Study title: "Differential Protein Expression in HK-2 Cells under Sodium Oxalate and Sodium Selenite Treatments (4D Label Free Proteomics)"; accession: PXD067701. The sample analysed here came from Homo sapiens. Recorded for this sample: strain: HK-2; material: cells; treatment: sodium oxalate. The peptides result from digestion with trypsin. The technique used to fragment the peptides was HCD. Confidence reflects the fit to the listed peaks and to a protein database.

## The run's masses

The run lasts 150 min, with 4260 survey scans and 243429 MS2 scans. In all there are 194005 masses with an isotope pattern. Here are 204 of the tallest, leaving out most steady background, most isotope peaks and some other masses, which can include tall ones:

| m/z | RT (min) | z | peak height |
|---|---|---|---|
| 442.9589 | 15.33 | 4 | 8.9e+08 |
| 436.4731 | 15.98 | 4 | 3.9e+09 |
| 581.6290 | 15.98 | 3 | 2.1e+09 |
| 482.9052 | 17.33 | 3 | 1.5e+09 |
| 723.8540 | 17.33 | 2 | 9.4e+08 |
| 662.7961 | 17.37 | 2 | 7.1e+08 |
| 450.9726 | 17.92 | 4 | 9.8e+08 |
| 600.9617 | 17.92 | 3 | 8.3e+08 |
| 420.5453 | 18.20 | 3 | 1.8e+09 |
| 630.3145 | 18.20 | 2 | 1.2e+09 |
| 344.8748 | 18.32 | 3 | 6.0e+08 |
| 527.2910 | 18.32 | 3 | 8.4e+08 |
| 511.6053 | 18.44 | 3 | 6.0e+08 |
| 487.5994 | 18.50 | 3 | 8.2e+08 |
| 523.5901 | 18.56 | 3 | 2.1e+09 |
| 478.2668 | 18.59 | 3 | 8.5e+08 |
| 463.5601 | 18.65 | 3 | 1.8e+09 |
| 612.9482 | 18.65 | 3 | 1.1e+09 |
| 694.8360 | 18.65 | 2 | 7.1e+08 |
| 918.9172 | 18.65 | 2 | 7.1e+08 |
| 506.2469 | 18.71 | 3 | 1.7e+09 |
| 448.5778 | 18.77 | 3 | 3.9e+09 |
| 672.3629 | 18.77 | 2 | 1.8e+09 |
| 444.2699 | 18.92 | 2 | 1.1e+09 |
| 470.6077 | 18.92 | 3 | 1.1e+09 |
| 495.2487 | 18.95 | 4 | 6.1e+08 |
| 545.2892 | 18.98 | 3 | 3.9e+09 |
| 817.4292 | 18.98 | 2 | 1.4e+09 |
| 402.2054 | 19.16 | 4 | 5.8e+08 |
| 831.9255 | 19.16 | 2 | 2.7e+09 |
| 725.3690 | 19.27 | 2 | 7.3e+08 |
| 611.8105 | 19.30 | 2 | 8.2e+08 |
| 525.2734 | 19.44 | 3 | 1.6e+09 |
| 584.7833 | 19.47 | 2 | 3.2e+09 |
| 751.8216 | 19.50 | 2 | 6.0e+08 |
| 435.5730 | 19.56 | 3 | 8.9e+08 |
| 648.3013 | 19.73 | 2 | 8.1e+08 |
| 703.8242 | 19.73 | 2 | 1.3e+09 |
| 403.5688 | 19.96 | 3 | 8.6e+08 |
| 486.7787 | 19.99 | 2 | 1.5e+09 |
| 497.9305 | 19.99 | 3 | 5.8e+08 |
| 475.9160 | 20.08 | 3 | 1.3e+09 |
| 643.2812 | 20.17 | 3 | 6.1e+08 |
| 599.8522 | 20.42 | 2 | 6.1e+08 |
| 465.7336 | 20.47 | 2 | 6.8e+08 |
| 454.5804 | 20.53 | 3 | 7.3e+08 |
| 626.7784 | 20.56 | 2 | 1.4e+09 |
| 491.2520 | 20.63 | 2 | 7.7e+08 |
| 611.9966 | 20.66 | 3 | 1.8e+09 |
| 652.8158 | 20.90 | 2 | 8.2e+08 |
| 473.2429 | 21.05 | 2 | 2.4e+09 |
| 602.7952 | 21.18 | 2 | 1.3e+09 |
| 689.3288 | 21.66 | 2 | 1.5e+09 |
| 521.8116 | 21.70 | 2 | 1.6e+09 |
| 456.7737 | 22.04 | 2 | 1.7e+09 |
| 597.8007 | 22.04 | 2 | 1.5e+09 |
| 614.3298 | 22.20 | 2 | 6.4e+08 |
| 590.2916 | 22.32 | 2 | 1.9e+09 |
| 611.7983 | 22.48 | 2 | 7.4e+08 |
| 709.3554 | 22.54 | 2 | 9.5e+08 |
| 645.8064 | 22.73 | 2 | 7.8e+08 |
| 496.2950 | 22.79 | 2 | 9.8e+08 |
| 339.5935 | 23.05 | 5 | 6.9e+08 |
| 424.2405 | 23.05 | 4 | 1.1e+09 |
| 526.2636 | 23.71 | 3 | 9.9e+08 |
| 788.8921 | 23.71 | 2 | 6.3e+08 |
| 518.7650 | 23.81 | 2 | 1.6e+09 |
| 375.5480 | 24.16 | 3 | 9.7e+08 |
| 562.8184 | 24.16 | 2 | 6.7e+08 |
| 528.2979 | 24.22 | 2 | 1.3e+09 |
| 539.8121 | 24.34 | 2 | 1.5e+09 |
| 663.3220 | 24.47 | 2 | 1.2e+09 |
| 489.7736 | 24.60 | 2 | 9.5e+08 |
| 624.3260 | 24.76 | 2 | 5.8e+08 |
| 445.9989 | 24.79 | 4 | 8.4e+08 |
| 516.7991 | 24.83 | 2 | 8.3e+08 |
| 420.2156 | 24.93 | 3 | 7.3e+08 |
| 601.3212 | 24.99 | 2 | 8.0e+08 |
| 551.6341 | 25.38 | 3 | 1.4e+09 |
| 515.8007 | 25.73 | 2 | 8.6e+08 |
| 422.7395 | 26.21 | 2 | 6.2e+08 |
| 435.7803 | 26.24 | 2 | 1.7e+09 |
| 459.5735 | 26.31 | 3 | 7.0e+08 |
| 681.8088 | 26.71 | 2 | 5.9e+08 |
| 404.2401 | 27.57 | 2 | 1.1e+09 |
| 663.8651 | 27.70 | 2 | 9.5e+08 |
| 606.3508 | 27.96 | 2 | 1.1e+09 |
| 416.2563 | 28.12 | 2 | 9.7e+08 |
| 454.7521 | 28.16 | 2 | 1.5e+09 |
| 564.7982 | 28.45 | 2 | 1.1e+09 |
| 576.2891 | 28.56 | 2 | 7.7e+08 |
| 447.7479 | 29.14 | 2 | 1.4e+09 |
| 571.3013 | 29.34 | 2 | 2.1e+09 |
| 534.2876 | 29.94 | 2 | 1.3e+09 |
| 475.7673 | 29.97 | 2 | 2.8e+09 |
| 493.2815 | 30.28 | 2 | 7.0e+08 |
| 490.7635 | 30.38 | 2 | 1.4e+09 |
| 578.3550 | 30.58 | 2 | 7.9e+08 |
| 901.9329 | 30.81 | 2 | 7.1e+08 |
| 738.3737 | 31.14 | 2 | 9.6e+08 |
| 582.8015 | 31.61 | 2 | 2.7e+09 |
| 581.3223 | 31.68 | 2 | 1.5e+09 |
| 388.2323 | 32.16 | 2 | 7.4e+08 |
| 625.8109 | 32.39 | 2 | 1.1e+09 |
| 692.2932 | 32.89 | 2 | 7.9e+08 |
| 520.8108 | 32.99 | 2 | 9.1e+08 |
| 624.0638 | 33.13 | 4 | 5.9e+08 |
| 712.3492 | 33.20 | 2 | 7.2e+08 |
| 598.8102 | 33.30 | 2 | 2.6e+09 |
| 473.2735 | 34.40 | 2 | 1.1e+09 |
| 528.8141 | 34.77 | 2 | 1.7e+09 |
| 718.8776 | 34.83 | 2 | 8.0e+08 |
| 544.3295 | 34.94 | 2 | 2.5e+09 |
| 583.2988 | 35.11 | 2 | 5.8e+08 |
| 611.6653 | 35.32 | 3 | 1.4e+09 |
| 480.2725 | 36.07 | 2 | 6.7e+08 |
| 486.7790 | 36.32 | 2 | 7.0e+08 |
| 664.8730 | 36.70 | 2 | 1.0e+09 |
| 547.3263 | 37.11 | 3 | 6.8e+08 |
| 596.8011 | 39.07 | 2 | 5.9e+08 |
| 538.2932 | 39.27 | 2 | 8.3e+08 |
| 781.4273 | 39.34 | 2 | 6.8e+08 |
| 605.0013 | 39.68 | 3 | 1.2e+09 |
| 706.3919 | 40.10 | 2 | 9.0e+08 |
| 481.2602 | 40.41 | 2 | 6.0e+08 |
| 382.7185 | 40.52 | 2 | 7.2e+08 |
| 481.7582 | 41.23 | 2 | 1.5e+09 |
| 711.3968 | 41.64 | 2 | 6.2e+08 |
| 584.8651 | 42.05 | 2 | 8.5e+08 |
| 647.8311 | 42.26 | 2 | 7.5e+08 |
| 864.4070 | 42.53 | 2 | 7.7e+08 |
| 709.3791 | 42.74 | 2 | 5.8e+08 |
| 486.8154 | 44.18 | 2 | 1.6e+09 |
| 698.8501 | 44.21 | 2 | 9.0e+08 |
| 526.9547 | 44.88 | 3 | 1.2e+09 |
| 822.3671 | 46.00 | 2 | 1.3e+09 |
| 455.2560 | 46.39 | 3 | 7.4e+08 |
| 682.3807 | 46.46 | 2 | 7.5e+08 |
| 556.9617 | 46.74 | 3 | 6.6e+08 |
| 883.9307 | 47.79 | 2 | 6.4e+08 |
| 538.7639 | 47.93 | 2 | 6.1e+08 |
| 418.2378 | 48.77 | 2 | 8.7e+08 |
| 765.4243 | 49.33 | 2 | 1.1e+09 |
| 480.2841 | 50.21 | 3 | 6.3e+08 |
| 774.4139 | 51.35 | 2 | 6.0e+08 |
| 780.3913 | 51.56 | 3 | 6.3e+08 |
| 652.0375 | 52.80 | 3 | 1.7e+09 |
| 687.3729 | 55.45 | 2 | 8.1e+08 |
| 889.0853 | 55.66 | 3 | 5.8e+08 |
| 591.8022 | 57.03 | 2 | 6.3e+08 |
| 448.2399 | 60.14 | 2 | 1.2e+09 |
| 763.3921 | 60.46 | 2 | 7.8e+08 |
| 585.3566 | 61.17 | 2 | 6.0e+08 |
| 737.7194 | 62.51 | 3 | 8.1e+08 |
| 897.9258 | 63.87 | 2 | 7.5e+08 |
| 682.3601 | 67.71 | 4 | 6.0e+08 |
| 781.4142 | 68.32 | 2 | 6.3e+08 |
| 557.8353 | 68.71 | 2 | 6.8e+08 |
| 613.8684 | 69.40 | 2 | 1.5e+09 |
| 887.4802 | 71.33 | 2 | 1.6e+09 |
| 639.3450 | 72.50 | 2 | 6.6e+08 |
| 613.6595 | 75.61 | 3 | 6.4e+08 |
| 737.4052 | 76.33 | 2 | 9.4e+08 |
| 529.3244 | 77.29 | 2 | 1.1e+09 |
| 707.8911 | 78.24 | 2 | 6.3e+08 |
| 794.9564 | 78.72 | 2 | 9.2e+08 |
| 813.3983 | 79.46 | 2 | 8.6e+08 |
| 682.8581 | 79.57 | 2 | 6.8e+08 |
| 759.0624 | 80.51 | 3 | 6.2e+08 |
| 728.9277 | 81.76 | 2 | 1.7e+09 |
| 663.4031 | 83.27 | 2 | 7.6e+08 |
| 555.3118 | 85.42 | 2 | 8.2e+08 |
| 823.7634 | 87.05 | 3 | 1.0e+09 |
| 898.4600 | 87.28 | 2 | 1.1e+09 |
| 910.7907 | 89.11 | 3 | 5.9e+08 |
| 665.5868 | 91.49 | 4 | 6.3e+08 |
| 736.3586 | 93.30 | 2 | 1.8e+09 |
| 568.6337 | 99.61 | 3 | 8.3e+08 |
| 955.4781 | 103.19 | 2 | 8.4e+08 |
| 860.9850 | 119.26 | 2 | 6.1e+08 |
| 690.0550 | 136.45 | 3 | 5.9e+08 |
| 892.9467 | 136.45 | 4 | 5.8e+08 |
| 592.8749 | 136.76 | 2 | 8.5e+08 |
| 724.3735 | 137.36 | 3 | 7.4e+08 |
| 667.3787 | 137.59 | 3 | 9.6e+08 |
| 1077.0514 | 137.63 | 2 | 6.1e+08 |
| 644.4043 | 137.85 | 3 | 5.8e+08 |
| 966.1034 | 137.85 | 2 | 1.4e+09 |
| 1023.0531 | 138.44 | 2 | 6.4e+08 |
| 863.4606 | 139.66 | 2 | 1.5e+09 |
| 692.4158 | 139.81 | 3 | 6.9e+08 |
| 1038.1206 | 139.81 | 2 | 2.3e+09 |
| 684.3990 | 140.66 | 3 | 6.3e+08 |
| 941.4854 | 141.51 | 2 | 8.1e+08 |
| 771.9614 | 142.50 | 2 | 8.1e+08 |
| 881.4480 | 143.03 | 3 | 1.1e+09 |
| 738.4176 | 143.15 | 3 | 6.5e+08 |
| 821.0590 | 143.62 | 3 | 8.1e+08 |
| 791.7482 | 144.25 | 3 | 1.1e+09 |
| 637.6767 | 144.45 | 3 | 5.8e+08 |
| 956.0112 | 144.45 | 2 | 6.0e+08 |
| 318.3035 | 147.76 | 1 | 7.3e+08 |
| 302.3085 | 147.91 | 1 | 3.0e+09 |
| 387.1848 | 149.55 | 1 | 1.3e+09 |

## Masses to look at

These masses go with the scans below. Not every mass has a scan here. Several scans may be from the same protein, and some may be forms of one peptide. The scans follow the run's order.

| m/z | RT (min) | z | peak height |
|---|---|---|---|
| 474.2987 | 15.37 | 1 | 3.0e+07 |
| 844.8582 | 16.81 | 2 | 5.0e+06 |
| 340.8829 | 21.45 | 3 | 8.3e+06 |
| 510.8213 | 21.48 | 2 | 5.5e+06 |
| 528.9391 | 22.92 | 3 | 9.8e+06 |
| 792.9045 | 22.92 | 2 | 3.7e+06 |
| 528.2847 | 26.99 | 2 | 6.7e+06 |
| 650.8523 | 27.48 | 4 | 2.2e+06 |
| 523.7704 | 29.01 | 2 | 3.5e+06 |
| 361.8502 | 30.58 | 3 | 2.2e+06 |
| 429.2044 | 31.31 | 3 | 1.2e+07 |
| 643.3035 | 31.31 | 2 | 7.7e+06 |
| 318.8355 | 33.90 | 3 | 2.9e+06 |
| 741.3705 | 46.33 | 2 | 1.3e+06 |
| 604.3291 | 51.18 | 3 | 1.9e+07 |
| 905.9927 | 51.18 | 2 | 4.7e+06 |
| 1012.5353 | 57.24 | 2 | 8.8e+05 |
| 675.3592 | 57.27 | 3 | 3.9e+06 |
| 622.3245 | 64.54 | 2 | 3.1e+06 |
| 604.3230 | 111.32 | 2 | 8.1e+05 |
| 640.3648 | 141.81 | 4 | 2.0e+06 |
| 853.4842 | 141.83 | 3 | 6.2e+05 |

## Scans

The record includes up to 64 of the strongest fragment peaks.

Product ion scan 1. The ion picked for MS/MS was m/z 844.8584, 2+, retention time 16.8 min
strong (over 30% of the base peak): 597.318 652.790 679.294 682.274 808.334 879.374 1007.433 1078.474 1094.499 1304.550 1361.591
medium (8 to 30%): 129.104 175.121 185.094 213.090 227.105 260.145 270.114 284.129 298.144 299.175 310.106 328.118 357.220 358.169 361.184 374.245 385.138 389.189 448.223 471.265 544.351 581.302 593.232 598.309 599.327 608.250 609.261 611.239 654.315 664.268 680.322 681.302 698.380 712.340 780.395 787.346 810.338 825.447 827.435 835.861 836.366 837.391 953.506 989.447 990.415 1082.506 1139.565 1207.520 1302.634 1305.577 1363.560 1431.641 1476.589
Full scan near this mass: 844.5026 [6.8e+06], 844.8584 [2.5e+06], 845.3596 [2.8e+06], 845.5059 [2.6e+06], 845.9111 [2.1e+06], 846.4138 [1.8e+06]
Labelled peaks:
mz,ion
175.121,y1
185.094,a2
213.090,b2
227.105,internal PE
270.114,internal PDG
284.129,internal GPE
298.144,internal PEA
310.106,b3-H2O
328.118,b3
361.184,y3
385.138,b4
448.223,y4
593.232,b6-H2O
608.250,y5
611.239,b6
652.790,y12^2
664.268,b7-H2O
679.294,y6
681.302,y13^2
682.274,b7
787.346,y15^2
808.334,y7
810.338,b8
835.861,prec-H2O^2
836.366,prec-H2O^2+i
879.374,y8
990.415,y9-NH3
1007.433,y9
1078.474,y10
1207.520,y11
1304.550,y12
1361.591,y13
First choice: DPDGPEAQAEAC[Carbamidomethyl]SGER
ID confidence: 99%
Alternative assignments: none close
From: H/ACA ribonucleoprotein complex subunit 2 (NHP2, Q9NX24)

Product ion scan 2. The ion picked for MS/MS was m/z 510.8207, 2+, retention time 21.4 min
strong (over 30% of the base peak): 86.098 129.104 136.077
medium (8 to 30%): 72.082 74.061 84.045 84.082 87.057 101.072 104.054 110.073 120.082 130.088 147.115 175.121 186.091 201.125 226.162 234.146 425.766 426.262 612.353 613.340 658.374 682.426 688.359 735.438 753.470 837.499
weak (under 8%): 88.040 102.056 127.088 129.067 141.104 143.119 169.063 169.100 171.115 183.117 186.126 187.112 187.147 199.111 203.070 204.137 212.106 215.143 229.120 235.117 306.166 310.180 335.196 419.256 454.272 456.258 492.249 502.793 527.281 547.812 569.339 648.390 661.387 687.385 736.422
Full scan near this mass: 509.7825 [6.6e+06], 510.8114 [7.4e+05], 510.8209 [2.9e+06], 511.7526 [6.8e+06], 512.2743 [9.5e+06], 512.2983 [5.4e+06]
Labelled peaks:
mz,ion
74.061,imm T
84.082,imm K-NH3
86.098,imm L/I
110.073,imm H
129.104,y1-H2O
130.088,y1-NH3
143.119,a2
147.115,y1
171.115,b2
201.125,y2-NH3
425.766,y8^2
454.272,y9^2
456.258,y4
569.339,y5
682.426,y6
735.438,y7-H2O
736.422,y7-NH3
753.470,y7
First choice: LGPALIHTAK
ID confidence: 99%
Alternative assignments: none close
From: Succinate dehydrogenase cytochrome b560 subunit, mitochondrial (SDHC, Q99643)

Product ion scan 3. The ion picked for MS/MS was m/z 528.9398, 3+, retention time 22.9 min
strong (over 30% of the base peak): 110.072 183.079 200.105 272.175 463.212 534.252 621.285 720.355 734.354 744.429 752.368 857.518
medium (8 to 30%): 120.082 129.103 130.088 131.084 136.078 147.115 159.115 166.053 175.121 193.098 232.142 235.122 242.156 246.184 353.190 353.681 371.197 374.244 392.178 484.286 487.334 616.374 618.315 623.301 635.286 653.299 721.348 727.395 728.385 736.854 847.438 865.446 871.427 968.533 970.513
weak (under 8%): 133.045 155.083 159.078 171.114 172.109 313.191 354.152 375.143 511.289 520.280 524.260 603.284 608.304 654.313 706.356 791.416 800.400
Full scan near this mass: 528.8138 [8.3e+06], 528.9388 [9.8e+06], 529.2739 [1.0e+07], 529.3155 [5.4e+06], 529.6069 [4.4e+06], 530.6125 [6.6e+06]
Labelled peaks:
mz,ion
110.072,imm H
133.045,imm C(cam)
159.078,a2
171.114,internal GL
175.121,y1
232.142,y2
375.143,y3-NH3
392.178,y3
463.212,y4
524.260,b5
534.252,y5
603.284,y6-H2O
621.285,y6
635.286,b6-H2O
653.299,b6
720.355,y7
728.385,y14^2
734.354,b7-H2O
752.368,b7
847.438,b8-H2O
865.446,b8
First choice: EGLSHEVIVSAAC[Carbamidomethyl]GR
ID confidence: 99%
Alternative assignments: none close
From: Protein RCC2 (RCC2, Q9P258)

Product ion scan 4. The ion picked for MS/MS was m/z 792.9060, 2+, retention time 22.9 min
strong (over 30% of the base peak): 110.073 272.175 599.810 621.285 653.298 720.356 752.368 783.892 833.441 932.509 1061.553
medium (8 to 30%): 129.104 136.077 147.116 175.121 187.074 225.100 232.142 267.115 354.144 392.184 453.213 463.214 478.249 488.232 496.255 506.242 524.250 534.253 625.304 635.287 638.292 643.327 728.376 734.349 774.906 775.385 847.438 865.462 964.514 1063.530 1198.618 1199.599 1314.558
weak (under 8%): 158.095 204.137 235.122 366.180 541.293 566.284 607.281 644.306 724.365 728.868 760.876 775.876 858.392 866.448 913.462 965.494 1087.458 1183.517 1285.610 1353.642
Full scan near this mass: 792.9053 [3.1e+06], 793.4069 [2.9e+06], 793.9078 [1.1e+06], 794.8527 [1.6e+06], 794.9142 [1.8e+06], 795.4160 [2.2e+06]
Same neutral mass as scan 3, in a different charge state and at about the same time. The peaks in common include that scan's b8, y1, y2, y4, y5, y6, y7 and y14^2.
Labelled peaks:
mz,ion
110.073,imm H
158.095,y1-NH3
175.121,y1
187.074,b2
225.100,internal SH
232.142,y2
354.144,internal SHE
366.180,internal HEV
453.213,internal SHEV
463.214,y4
496.255,a5
506.242,b5-H2O
524.250,b5
534.253,y5
599.810,y11^2
621.285,y6
625.304,a6
635.287,b6-H2O
643.327,y12^2
653.298,b6
720.356,y7
728.376,y14^2
734.349,b7-H2O
752.368,b7
783.892,prec-H2O^2
833.441,y8
847.438,b8-H2O
865.462,b8
932.509,y9
964.514,b9
1061.553,y10
1198.618,y11
First choice: EGLSHEVIVSAAC[Carbamidomethyl]GR
ID confidence: 99%
Alternative assignments: none close
From: Protein RCC2 (RCC2, Q9P258)

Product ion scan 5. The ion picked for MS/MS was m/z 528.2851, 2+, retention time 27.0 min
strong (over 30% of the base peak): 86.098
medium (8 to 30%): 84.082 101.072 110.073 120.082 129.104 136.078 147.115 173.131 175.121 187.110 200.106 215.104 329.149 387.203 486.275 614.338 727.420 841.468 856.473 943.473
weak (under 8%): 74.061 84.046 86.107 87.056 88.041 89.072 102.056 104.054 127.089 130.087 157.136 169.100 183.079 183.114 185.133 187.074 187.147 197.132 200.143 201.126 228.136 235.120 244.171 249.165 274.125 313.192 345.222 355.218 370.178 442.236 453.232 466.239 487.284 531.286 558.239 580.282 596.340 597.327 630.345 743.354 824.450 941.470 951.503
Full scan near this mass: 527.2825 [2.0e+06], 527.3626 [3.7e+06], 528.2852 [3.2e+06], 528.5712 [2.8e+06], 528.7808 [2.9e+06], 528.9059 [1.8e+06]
Labelled peaks:
mz,ion
84.046,imm Q-NH3
86.098,imm L/I
87.056,imm N
88.041,a1
101.072,imm Q
175.121,y1
187.110,a2
197.132,internal VP
200.143,internal NL-CO
215.104,b2
228.136,internal NL
329.149,b3
370.178,y3-NH3
387.203,y3
442.236,b4
486.275,y4
614.338,y5
727.420,y6
824.450,y7-NH3
841.468,y7
First choice: DVNLQVPDR
ID confidence: 99%
Alternative assignments: none close
From: Transport and Golgi organization protein 1 homolog (MIA3, Q5JRA6)

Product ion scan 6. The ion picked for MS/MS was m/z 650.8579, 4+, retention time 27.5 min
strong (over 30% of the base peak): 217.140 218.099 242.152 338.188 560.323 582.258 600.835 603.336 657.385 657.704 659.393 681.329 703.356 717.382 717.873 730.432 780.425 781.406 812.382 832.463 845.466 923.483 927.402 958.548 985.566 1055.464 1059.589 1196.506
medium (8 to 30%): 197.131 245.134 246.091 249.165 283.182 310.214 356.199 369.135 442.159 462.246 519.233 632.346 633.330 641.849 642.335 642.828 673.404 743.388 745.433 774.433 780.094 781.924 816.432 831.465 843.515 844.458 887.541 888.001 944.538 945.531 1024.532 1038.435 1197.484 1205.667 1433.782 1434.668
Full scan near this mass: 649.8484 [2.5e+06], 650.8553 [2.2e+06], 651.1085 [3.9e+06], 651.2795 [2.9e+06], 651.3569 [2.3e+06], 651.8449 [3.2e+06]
Labelled peaks:
mz,ion
217.140,a2
245.134,b2
462.246,y8^2
603.336,y11^2
657.385,y18^3
717.382,y13^2
743.388,y20^3
781.406,y14^2
888.001,b16^2
923.483,y8
985.566,y18^2
1059.589,b19^2
1205.667,y11
First choice: MLQEEPVIVKPMPGKPNTQNPPR
ID confidence: 90%
Alternative assignments: none close
From: Transport and Golgi organization protein 1 homolog (MIA3, Q5JRA6)

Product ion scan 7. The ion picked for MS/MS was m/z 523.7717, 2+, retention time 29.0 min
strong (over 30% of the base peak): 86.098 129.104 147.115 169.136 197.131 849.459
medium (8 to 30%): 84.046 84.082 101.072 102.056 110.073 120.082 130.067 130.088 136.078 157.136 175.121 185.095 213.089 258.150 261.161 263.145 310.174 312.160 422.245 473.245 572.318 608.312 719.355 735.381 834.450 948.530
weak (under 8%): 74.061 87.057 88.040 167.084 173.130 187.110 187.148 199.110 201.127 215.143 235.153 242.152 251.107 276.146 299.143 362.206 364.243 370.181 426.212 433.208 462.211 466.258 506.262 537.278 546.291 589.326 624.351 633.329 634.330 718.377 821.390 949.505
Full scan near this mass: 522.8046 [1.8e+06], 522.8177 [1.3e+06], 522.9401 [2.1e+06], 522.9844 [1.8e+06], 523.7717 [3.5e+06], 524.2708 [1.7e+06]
Labelled peaks:
mz,ion
84.082,imm K-NH3
88.040,a1
129.104,y1-H2O
130.088,y1-NH3
136.078,imm Y
147.115,y1
185.095,a2
213.089,b2
312.160,b3
466.258,y7^2
473.245,y3
572.318,y4
719.355,b6-H2O
735.381,y5
834.450,y6
First choice: DPVYVYYK
ID confidence: 99%
Alternative assignments: none close
From: Transport and Golgi organization protein 1 homolog (MIA3, Q5JRA6)

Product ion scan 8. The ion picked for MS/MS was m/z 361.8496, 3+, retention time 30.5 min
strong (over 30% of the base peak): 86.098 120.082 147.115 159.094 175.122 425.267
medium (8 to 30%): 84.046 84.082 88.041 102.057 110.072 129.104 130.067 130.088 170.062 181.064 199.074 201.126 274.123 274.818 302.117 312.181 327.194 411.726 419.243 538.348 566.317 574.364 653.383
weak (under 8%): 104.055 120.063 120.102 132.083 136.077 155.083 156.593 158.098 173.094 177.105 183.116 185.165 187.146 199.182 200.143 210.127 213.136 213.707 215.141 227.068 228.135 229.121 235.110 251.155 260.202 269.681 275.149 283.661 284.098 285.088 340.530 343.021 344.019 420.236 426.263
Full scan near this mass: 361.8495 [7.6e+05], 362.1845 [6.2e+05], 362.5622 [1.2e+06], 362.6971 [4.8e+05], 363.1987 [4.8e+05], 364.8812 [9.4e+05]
Labelled peaks:
mz,ion
84.046,imm E-H2O
86.098,imm L/I
88.041,imm D
102.057,a1
110.072,imm H
156.593,y2^2
159.094,imm W
175.122,y1
213.136,y3^2
227.068,b2-H2O
269.681,y4^2
312.181,y2
327.194,y5^2
411.726,y6-NH3^2
420.236,y6^2
425.267,y3
538.348,y4
653.383,y5
First choice: EDWDIIHR
ID confidence: 99%
Alternative assignments: none close
From: Peroxisomal multifunctional enzyme type 2 (HSD17B4, P51659)

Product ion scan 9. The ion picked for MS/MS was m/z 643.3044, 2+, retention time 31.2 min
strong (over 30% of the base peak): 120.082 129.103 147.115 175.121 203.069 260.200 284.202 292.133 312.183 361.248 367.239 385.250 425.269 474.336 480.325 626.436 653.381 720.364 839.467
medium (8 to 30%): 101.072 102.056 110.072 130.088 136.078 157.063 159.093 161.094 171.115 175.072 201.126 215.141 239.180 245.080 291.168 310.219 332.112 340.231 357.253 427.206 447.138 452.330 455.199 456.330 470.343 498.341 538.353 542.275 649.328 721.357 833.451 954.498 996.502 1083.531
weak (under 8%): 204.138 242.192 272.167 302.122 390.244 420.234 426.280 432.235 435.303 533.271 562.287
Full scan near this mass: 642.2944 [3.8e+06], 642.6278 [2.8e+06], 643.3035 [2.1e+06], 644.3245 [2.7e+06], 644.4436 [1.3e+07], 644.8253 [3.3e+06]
Against scan 8, the neutral mass is about 202.07 Da heavier. Recurring here: scan 8's y1, y2, y3, y4, y5 and y6^2.
Labelled peaks:
mz,ion
102.056,imm E
110.072,imm H
159.093,imm W
175.072,a2
175.121,y1
203.069,b2
312.183,y2
332.112,b3
420.234,y6^2
425.269,y3
447.138,b4
533.271,y8-H2O^2
538.353,y4
542.275,y8^2
653.381,y5
839.467,y6
954.498,y7
1083.531,y8
First choice: SDEDWDIIHR
ID confidence: 99%
Alternative assignments: none close
From: Peroxisomal multifunctional enzyme type 2 (HSD17B4, P51659)

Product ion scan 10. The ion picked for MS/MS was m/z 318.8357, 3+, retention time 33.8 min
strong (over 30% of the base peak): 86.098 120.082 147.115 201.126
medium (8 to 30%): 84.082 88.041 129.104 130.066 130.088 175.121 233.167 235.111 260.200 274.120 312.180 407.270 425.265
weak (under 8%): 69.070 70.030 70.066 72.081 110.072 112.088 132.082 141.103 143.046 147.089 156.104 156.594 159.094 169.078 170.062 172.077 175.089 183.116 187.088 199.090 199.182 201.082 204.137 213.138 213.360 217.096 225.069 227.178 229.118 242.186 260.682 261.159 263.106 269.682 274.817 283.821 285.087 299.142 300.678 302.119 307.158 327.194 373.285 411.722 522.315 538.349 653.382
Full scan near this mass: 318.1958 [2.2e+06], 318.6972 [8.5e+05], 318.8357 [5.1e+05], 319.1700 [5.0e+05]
Compared with scan 8, the neutral mass is about 129.04 Da lighter. Shared peaks include that scan's y2, y2^2, y3, y3^2, y4, y4^2, y5 and y5^2.
Labelled peaks:
mz,ion
86.098,imm L/I
88.041,a1
110.072,imm H
112.088,imm R-NH3
156.594,y2^2
159.094,imm W
175.121,y1
213.138,y3^2
261.159,y4-NH3^2
269.682,y4^2
274.120,a2
302.119,b2
312.180,y2
327.194,y5^2
411.722,y6-NH3^2
425.265,y3
538.349,y4
653.382,y5
First choice: DWDIIHR
ID confidence: 95%
Alternative assignments: none close
From: Peroxisomal multifunctional enzyme type 2 (HSD17B4, P51659)

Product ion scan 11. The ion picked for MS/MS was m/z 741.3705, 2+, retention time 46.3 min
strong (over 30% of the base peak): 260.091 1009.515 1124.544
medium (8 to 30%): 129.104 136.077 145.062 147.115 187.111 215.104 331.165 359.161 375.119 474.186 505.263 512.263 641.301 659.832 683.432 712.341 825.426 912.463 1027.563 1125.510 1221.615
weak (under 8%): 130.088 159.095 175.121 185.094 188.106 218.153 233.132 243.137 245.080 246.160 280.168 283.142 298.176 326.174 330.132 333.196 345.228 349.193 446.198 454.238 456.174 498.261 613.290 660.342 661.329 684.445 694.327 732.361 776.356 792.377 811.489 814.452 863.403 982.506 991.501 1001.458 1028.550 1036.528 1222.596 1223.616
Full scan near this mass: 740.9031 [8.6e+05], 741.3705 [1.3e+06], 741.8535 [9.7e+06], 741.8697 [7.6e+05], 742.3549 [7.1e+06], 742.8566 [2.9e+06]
Labelled peaks:
mz,ion
129.104,y1-H2O
130.088,y1-NH3
136.077,imm Y
147.115,y1
159.095,imm W
233.132,a2
333.196,y2
659.832,y11^2
660.342,b6
694.327,y5
732.361,prec-H2O^2
1001.458,b9-NH3
1036.528,y8
1221.615,y10
First choice: YPGQTLQTEMWK
ID confidence: 85%
Alternative assignments: none close
From: Peroxisomal multifunctional enzyme type 2 (HSD17B4, P51659)

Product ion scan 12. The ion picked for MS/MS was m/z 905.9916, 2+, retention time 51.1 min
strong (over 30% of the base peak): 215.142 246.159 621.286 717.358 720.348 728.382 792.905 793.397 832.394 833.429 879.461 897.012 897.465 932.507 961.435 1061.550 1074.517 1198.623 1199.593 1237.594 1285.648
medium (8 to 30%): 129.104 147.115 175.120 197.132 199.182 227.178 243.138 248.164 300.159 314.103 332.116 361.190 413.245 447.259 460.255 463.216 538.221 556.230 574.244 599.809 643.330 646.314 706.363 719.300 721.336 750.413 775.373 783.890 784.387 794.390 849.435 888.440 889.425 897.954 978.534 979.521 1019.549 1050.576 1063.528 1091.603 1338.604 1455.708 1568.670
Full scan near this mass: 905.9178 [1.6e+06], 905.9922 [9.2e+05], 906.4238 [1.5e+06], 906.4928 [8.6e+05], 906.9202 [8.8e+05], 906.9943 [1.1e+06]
Against scan 3, this peptide measures about 226.17 Da heavier. Shared peaks include scan 3's y1, y4, y6, y7 and y14^2. Shifted by that mass: that scan's b5 to 750.413 (b7 here), b6 to 879.461 (b8 here), b7 to 978.534 (b9 here), b8 to 1091.603 (b10 here).
Labelled peaks:
mz,ion
175.120,y1
199.182,a2
215.142,internal IE-CO
227.178,b2
243.138,internal IE
300.159,internal IEG
413.245,b4
463.216,y4
599.809,y11^2
621.286,y6
643.330,y12^2
720.348,y7
728.382,y14^2
750.413,b7
783.890,y15-H2O^2
784.387,y15-NH3^2
792.905,y15^2
833.429,y8
849.435,y16^2
879.461,b8
897.465,prec-NH3^2
932.507,y9
978.534,b9
1061.550,y10
1091.603,b10
1198.623,y11
1285.648,y12
First choice: LIEGLSHEVIVSAAC[Carbamidomethyl]GR
ID confidence: 99%
Alternative assignments: none close
From: Protein RCC2 (RCC2, Q9P258)

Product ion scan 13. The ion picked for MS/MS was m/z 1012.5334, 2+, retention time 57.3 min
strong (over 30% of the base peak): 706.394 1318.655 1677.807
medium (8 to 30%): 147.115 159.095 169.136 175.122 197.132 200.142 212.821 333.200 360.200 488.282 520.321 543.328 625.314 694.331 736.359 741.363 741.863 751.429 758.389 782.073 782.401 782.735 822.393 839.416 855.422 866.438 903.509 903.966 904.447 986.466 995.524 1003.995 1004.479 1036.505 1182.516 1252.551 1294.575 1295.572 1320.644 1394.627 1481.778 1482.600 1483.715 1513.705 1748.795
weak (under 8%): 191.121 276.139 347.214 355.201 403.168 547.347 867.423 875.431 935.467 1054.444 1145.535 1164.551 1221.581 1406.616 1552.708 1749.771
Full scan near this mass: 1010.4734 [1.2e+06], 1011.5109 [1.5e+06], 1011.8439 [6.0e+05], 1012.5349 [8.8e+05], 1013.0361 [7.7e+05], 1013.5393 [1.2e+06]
Compared with scan 11, the neutral mass is about 542.33 Da heavier. Recurring here: scan 11's y1, y5 and y8.
Labelled peaks:
mz,ion
147.115,y1
191.121,a2
347.214,b3
543.328,b5
694.331,y5
706.394,b6
741.363,y12^2
741.863,y12^2+i
822.393,y6
839.416,y14^2
935.467,y7
1003.995,prec-NH3^2
1036.505,y8
1164.551,y9
1221.581,y10
1318.655,y11
1677.807,y14
First choice: FAKPVYPGQTLQTEMWK
ID confidence: 99%
Alternative assignments: none close
From: Peroxisomal multifunctional enzyme type 2 (HSD17B4, P51659)

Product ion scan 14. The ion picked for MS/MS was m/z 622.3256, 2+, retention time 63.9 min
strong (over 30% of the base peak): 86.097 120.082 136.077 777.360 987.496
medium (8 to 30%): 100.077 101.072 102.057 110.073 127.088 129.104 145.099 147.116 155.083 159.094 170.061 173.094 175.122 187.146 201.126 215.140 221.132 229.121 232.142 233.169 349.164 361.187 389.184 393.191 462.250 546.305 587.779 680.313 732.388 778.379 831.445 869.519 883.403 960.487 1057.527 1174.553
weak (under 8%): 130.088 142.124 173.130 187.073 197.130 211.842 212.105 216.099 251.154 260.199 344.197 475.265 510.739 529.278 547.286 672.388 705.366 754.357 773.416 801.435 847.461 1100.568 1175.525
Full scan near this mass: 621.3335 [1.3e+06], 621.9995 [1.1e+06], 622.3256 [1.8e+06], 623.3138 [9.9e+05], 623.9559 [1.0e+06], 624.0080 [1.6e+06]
Labelled peaks:
mz,ion
102.057,imm E
159.094,imm W
175.122,y1
232.142,y2
475.265,y5
529.278,y10^2
546.305,y6
680.313,b5-H2O
732.388,y7
831.445,y8
960.487,y9
1057.527,y10
First choice: WPEVWAGSVGR
ID confidence: 90%
Alternative assignments: none close
From: Transport and Golgi organization protein 1 homolog (MIA3, Q5JRA6)

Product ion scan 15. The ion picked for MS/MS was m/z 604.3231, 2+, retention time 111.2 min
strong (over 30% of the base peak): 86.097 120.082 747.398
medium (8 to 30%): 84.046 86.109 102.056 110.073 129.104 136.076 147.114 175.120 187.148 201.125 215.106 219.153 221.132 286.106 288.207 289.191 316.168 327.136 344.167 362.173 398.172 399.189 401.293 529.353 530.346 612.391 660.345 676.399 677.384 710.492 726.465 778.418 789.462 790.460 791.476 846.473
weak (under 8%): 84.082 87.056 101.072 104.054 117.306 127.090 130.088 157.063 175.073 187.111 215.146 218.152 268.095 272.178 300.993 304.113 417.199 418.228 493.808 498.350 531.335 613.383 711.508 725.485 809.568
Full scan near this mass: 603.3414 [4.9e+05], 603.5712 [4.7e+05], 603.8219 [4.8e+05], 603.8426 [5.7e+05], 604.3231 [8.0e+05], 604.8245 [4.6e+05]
Labelled peaks:
mz,ion
84.046,imm E-H2O
84.082,imm K-NH3
86.097,imm L/I
102.056,imm E
120.082,imm F
129.104,y1-H2O
130.088,y1-NH3
147.114,y1
187.111,a2
201.125,y2-NH3
215.106,b2
218.152,y2
289.191,y3
344.167,b3-H2O
362.173,b3
418.228,y4
660.345,y6
747.398,y7
846.473,y8
First choice: [Acetyl]-ATFVSELEAAK
ID confidence: 99%
Alternative assignments: none close
From: Transcriptional adapter 1 (TADA1, Q96BN2)

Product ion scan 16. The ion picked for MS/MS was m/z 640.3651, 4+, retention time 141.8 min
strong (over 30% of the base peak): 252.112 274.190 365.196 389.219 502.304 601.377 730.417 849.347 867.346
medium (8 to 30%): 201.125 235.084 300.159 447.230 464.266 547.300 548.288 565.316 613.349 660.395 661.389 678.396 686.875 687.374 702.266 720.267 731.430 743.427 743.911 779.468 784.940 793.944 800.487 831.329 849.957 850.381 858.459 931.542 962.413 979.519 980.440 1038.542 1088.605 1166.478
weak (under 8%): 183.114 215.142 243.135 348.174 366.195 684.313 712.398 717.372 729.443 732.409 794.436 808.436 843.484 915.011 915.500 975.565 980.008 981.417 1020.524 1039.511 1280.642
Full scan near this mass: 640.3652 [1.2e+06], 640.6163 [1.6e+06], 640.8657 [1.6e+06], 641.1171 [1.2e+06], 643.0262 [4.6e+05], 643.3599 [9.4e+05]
Labelled peaks:
mz,ion
183.114,internal VT-H2O
201.125,internal VT
215.142,internal TL
235.084,b2-NH3
243.135,internal EI
252.112,b2
274.190,y2
348.174,b3-NH3
365.196,b3
389.219,y3
464.266,b4
502.304,y4
547.300,b5-H2O
548.288,b5-NH3
565.316,b5
601.377,y5
613.349,b11^2
660.395,b6-H2O
678.396,b6
686.875,b12^2
687.374,b12^2+i
712.398,y6-H2O
730.417,y6
743.427,b13^2
784.940,b14-H2O^2
793.944,b14^2
849.957,b15-NH3^2
858.459,b15^2
915.011,b16^2
979.519,b17^2
1088.605,b10
First choice: NHLVTLPEAIHFLTEIEVLDVR
ID confidence: 99%
Alternative assignments: none close
From: Protein flightless-1 homolog (FLII, Q13045)

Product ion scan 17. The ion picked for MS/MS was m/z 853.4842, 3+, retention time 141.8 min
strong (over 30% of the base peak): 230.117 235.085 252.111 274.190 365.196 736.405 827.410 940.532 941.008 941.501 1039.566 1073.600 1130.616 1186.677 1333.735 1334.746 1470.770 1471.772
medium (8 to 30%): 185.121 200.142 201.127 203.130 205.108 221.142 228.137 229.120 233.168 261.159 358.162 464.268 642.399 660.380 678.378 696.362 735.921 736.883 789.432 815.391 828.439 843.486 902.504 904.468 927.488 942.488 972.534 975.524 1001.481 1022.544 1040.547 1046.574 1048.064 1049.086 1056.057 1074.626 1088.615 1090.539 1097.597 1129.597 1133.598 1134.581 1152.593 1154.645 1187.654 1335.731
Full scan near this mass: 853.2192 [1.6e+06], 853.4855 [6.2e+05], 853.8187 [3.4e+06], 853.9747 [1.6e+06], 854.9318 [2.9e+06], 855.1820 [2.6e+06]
Same neutral mass as scan 16, in a different charge state and at about the same time. Shared peaks include scan 16's b2, b3, b4, b10 and y2.
Labelled peaks:
mz,ion
235.085,b2-NH3
252.111,b2
274.190,y2
365.196,b3
464.268,b4
660.380,b6-H2O
843.486,y7
941.008,y16^2
972.534,y8
975.524,b9
1039.566,y18-NH3^2
1048.064,y18^2
1073.600,y9
1088.615,b10
1097.597,y19^2
1134.581,b20-NH3^2
1186.677,y10
1333.735,y11
1334.746,y11+i
1470.770,y12
1471.772,y12+i
First choice: NHLVTLPEAIHFLTEIEVLDVR
ID confidence: 99%
Alternative assignments: none close
From: Protein flightless-1 homolog (FLII, Q13045)

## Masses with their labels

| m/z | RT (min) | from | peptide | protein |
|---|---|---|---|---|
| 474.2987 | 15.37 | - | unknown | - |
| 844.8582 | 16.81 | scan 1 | DPDGPEAQAEAC[Carbamidomethyl]SGER | NHP2 |
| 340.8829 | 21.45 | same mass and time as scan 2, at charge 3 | LGPALIHTAK | SDHC |
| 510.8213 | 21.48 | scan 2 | LGPALIHTAK | SDHC |
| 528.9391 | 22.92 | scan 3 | EGLSHEVIVSAAC[Carbamidomethyl]GR | RCC2 |
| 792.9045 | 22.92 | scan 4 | EGLSHEVIVSAAC[Carbamidomethyl]GR | RCC2 |
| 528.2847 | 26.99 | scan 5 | DVNLQVPDR | MIA3 |
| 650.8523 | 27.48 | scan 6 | MLQEEPVIVKPMPGKPNTQNPPR | MIA3 |
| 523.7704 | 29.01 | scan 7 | DPVYVYYK | MIA3 |
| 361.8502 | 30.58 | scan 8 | EDWDIIHR | HSD17B4 |
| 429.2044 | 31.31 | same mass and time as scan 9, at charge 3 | SDEDWDIIHR | HSD17B4 |
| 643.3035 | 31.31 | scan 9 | SDEDWDIIHR | HSD17B4 |
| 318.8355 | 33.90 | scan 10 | DWDIIHR | HSD17B4 |
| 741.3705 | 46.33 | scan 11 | YPGQTLQTEMWK | HSD17B4 |
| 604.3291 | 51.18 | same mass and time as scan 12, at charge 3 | LIEGLSHEVIVSAAC[Carbamidomethyl]GR | RCC2 |
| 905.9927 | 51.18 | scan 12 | LIEGLSHEVIVSAAC[Carbamidomethyl]GR | RCC2 |
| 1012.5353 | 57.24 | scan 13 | FAKPVYPGQTLQTEMWK | HSD17B4 |
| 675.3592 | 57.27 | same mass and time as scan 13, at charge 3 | FAKPVYPGQTLQTEMWK | HSD17B4 |
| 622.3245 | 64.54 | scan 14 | WPEVWAGSVGR | MIA3 |
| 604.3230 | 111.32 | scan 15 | [Acetyl]-ATFVSELEAAK | TADA1 |
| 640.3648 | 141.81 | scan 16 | NHLVTLPEAIHFLTEIEVLDVR | FLII |
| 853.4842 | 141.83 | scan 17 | NHLVTLPEAIHFLTEIEVLDVR | FLII |

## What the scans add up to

- Scans 3, 4 and 12: 2 peptides of Protein RCC2 (RCC2, Q9P258). These scans cover residues 195-211 of its 522 residues.
- Scans 5, 6, 7 and 14: 4 peptides of Transport and Golgi organization protein 1 homolog (MIA3, Q5JRA6). These scans cover residues 70-77, 82-92, 755-763 and 1635-1657 of its 1907 residues.
- Scans 8, 9, 10, 11 and 13: 5 peptides of Peroxisomal multifunctional enzyme type 2 (HSD17B4, P51659). These scans cover residues 112-121 and 563-579 of its 736 residues.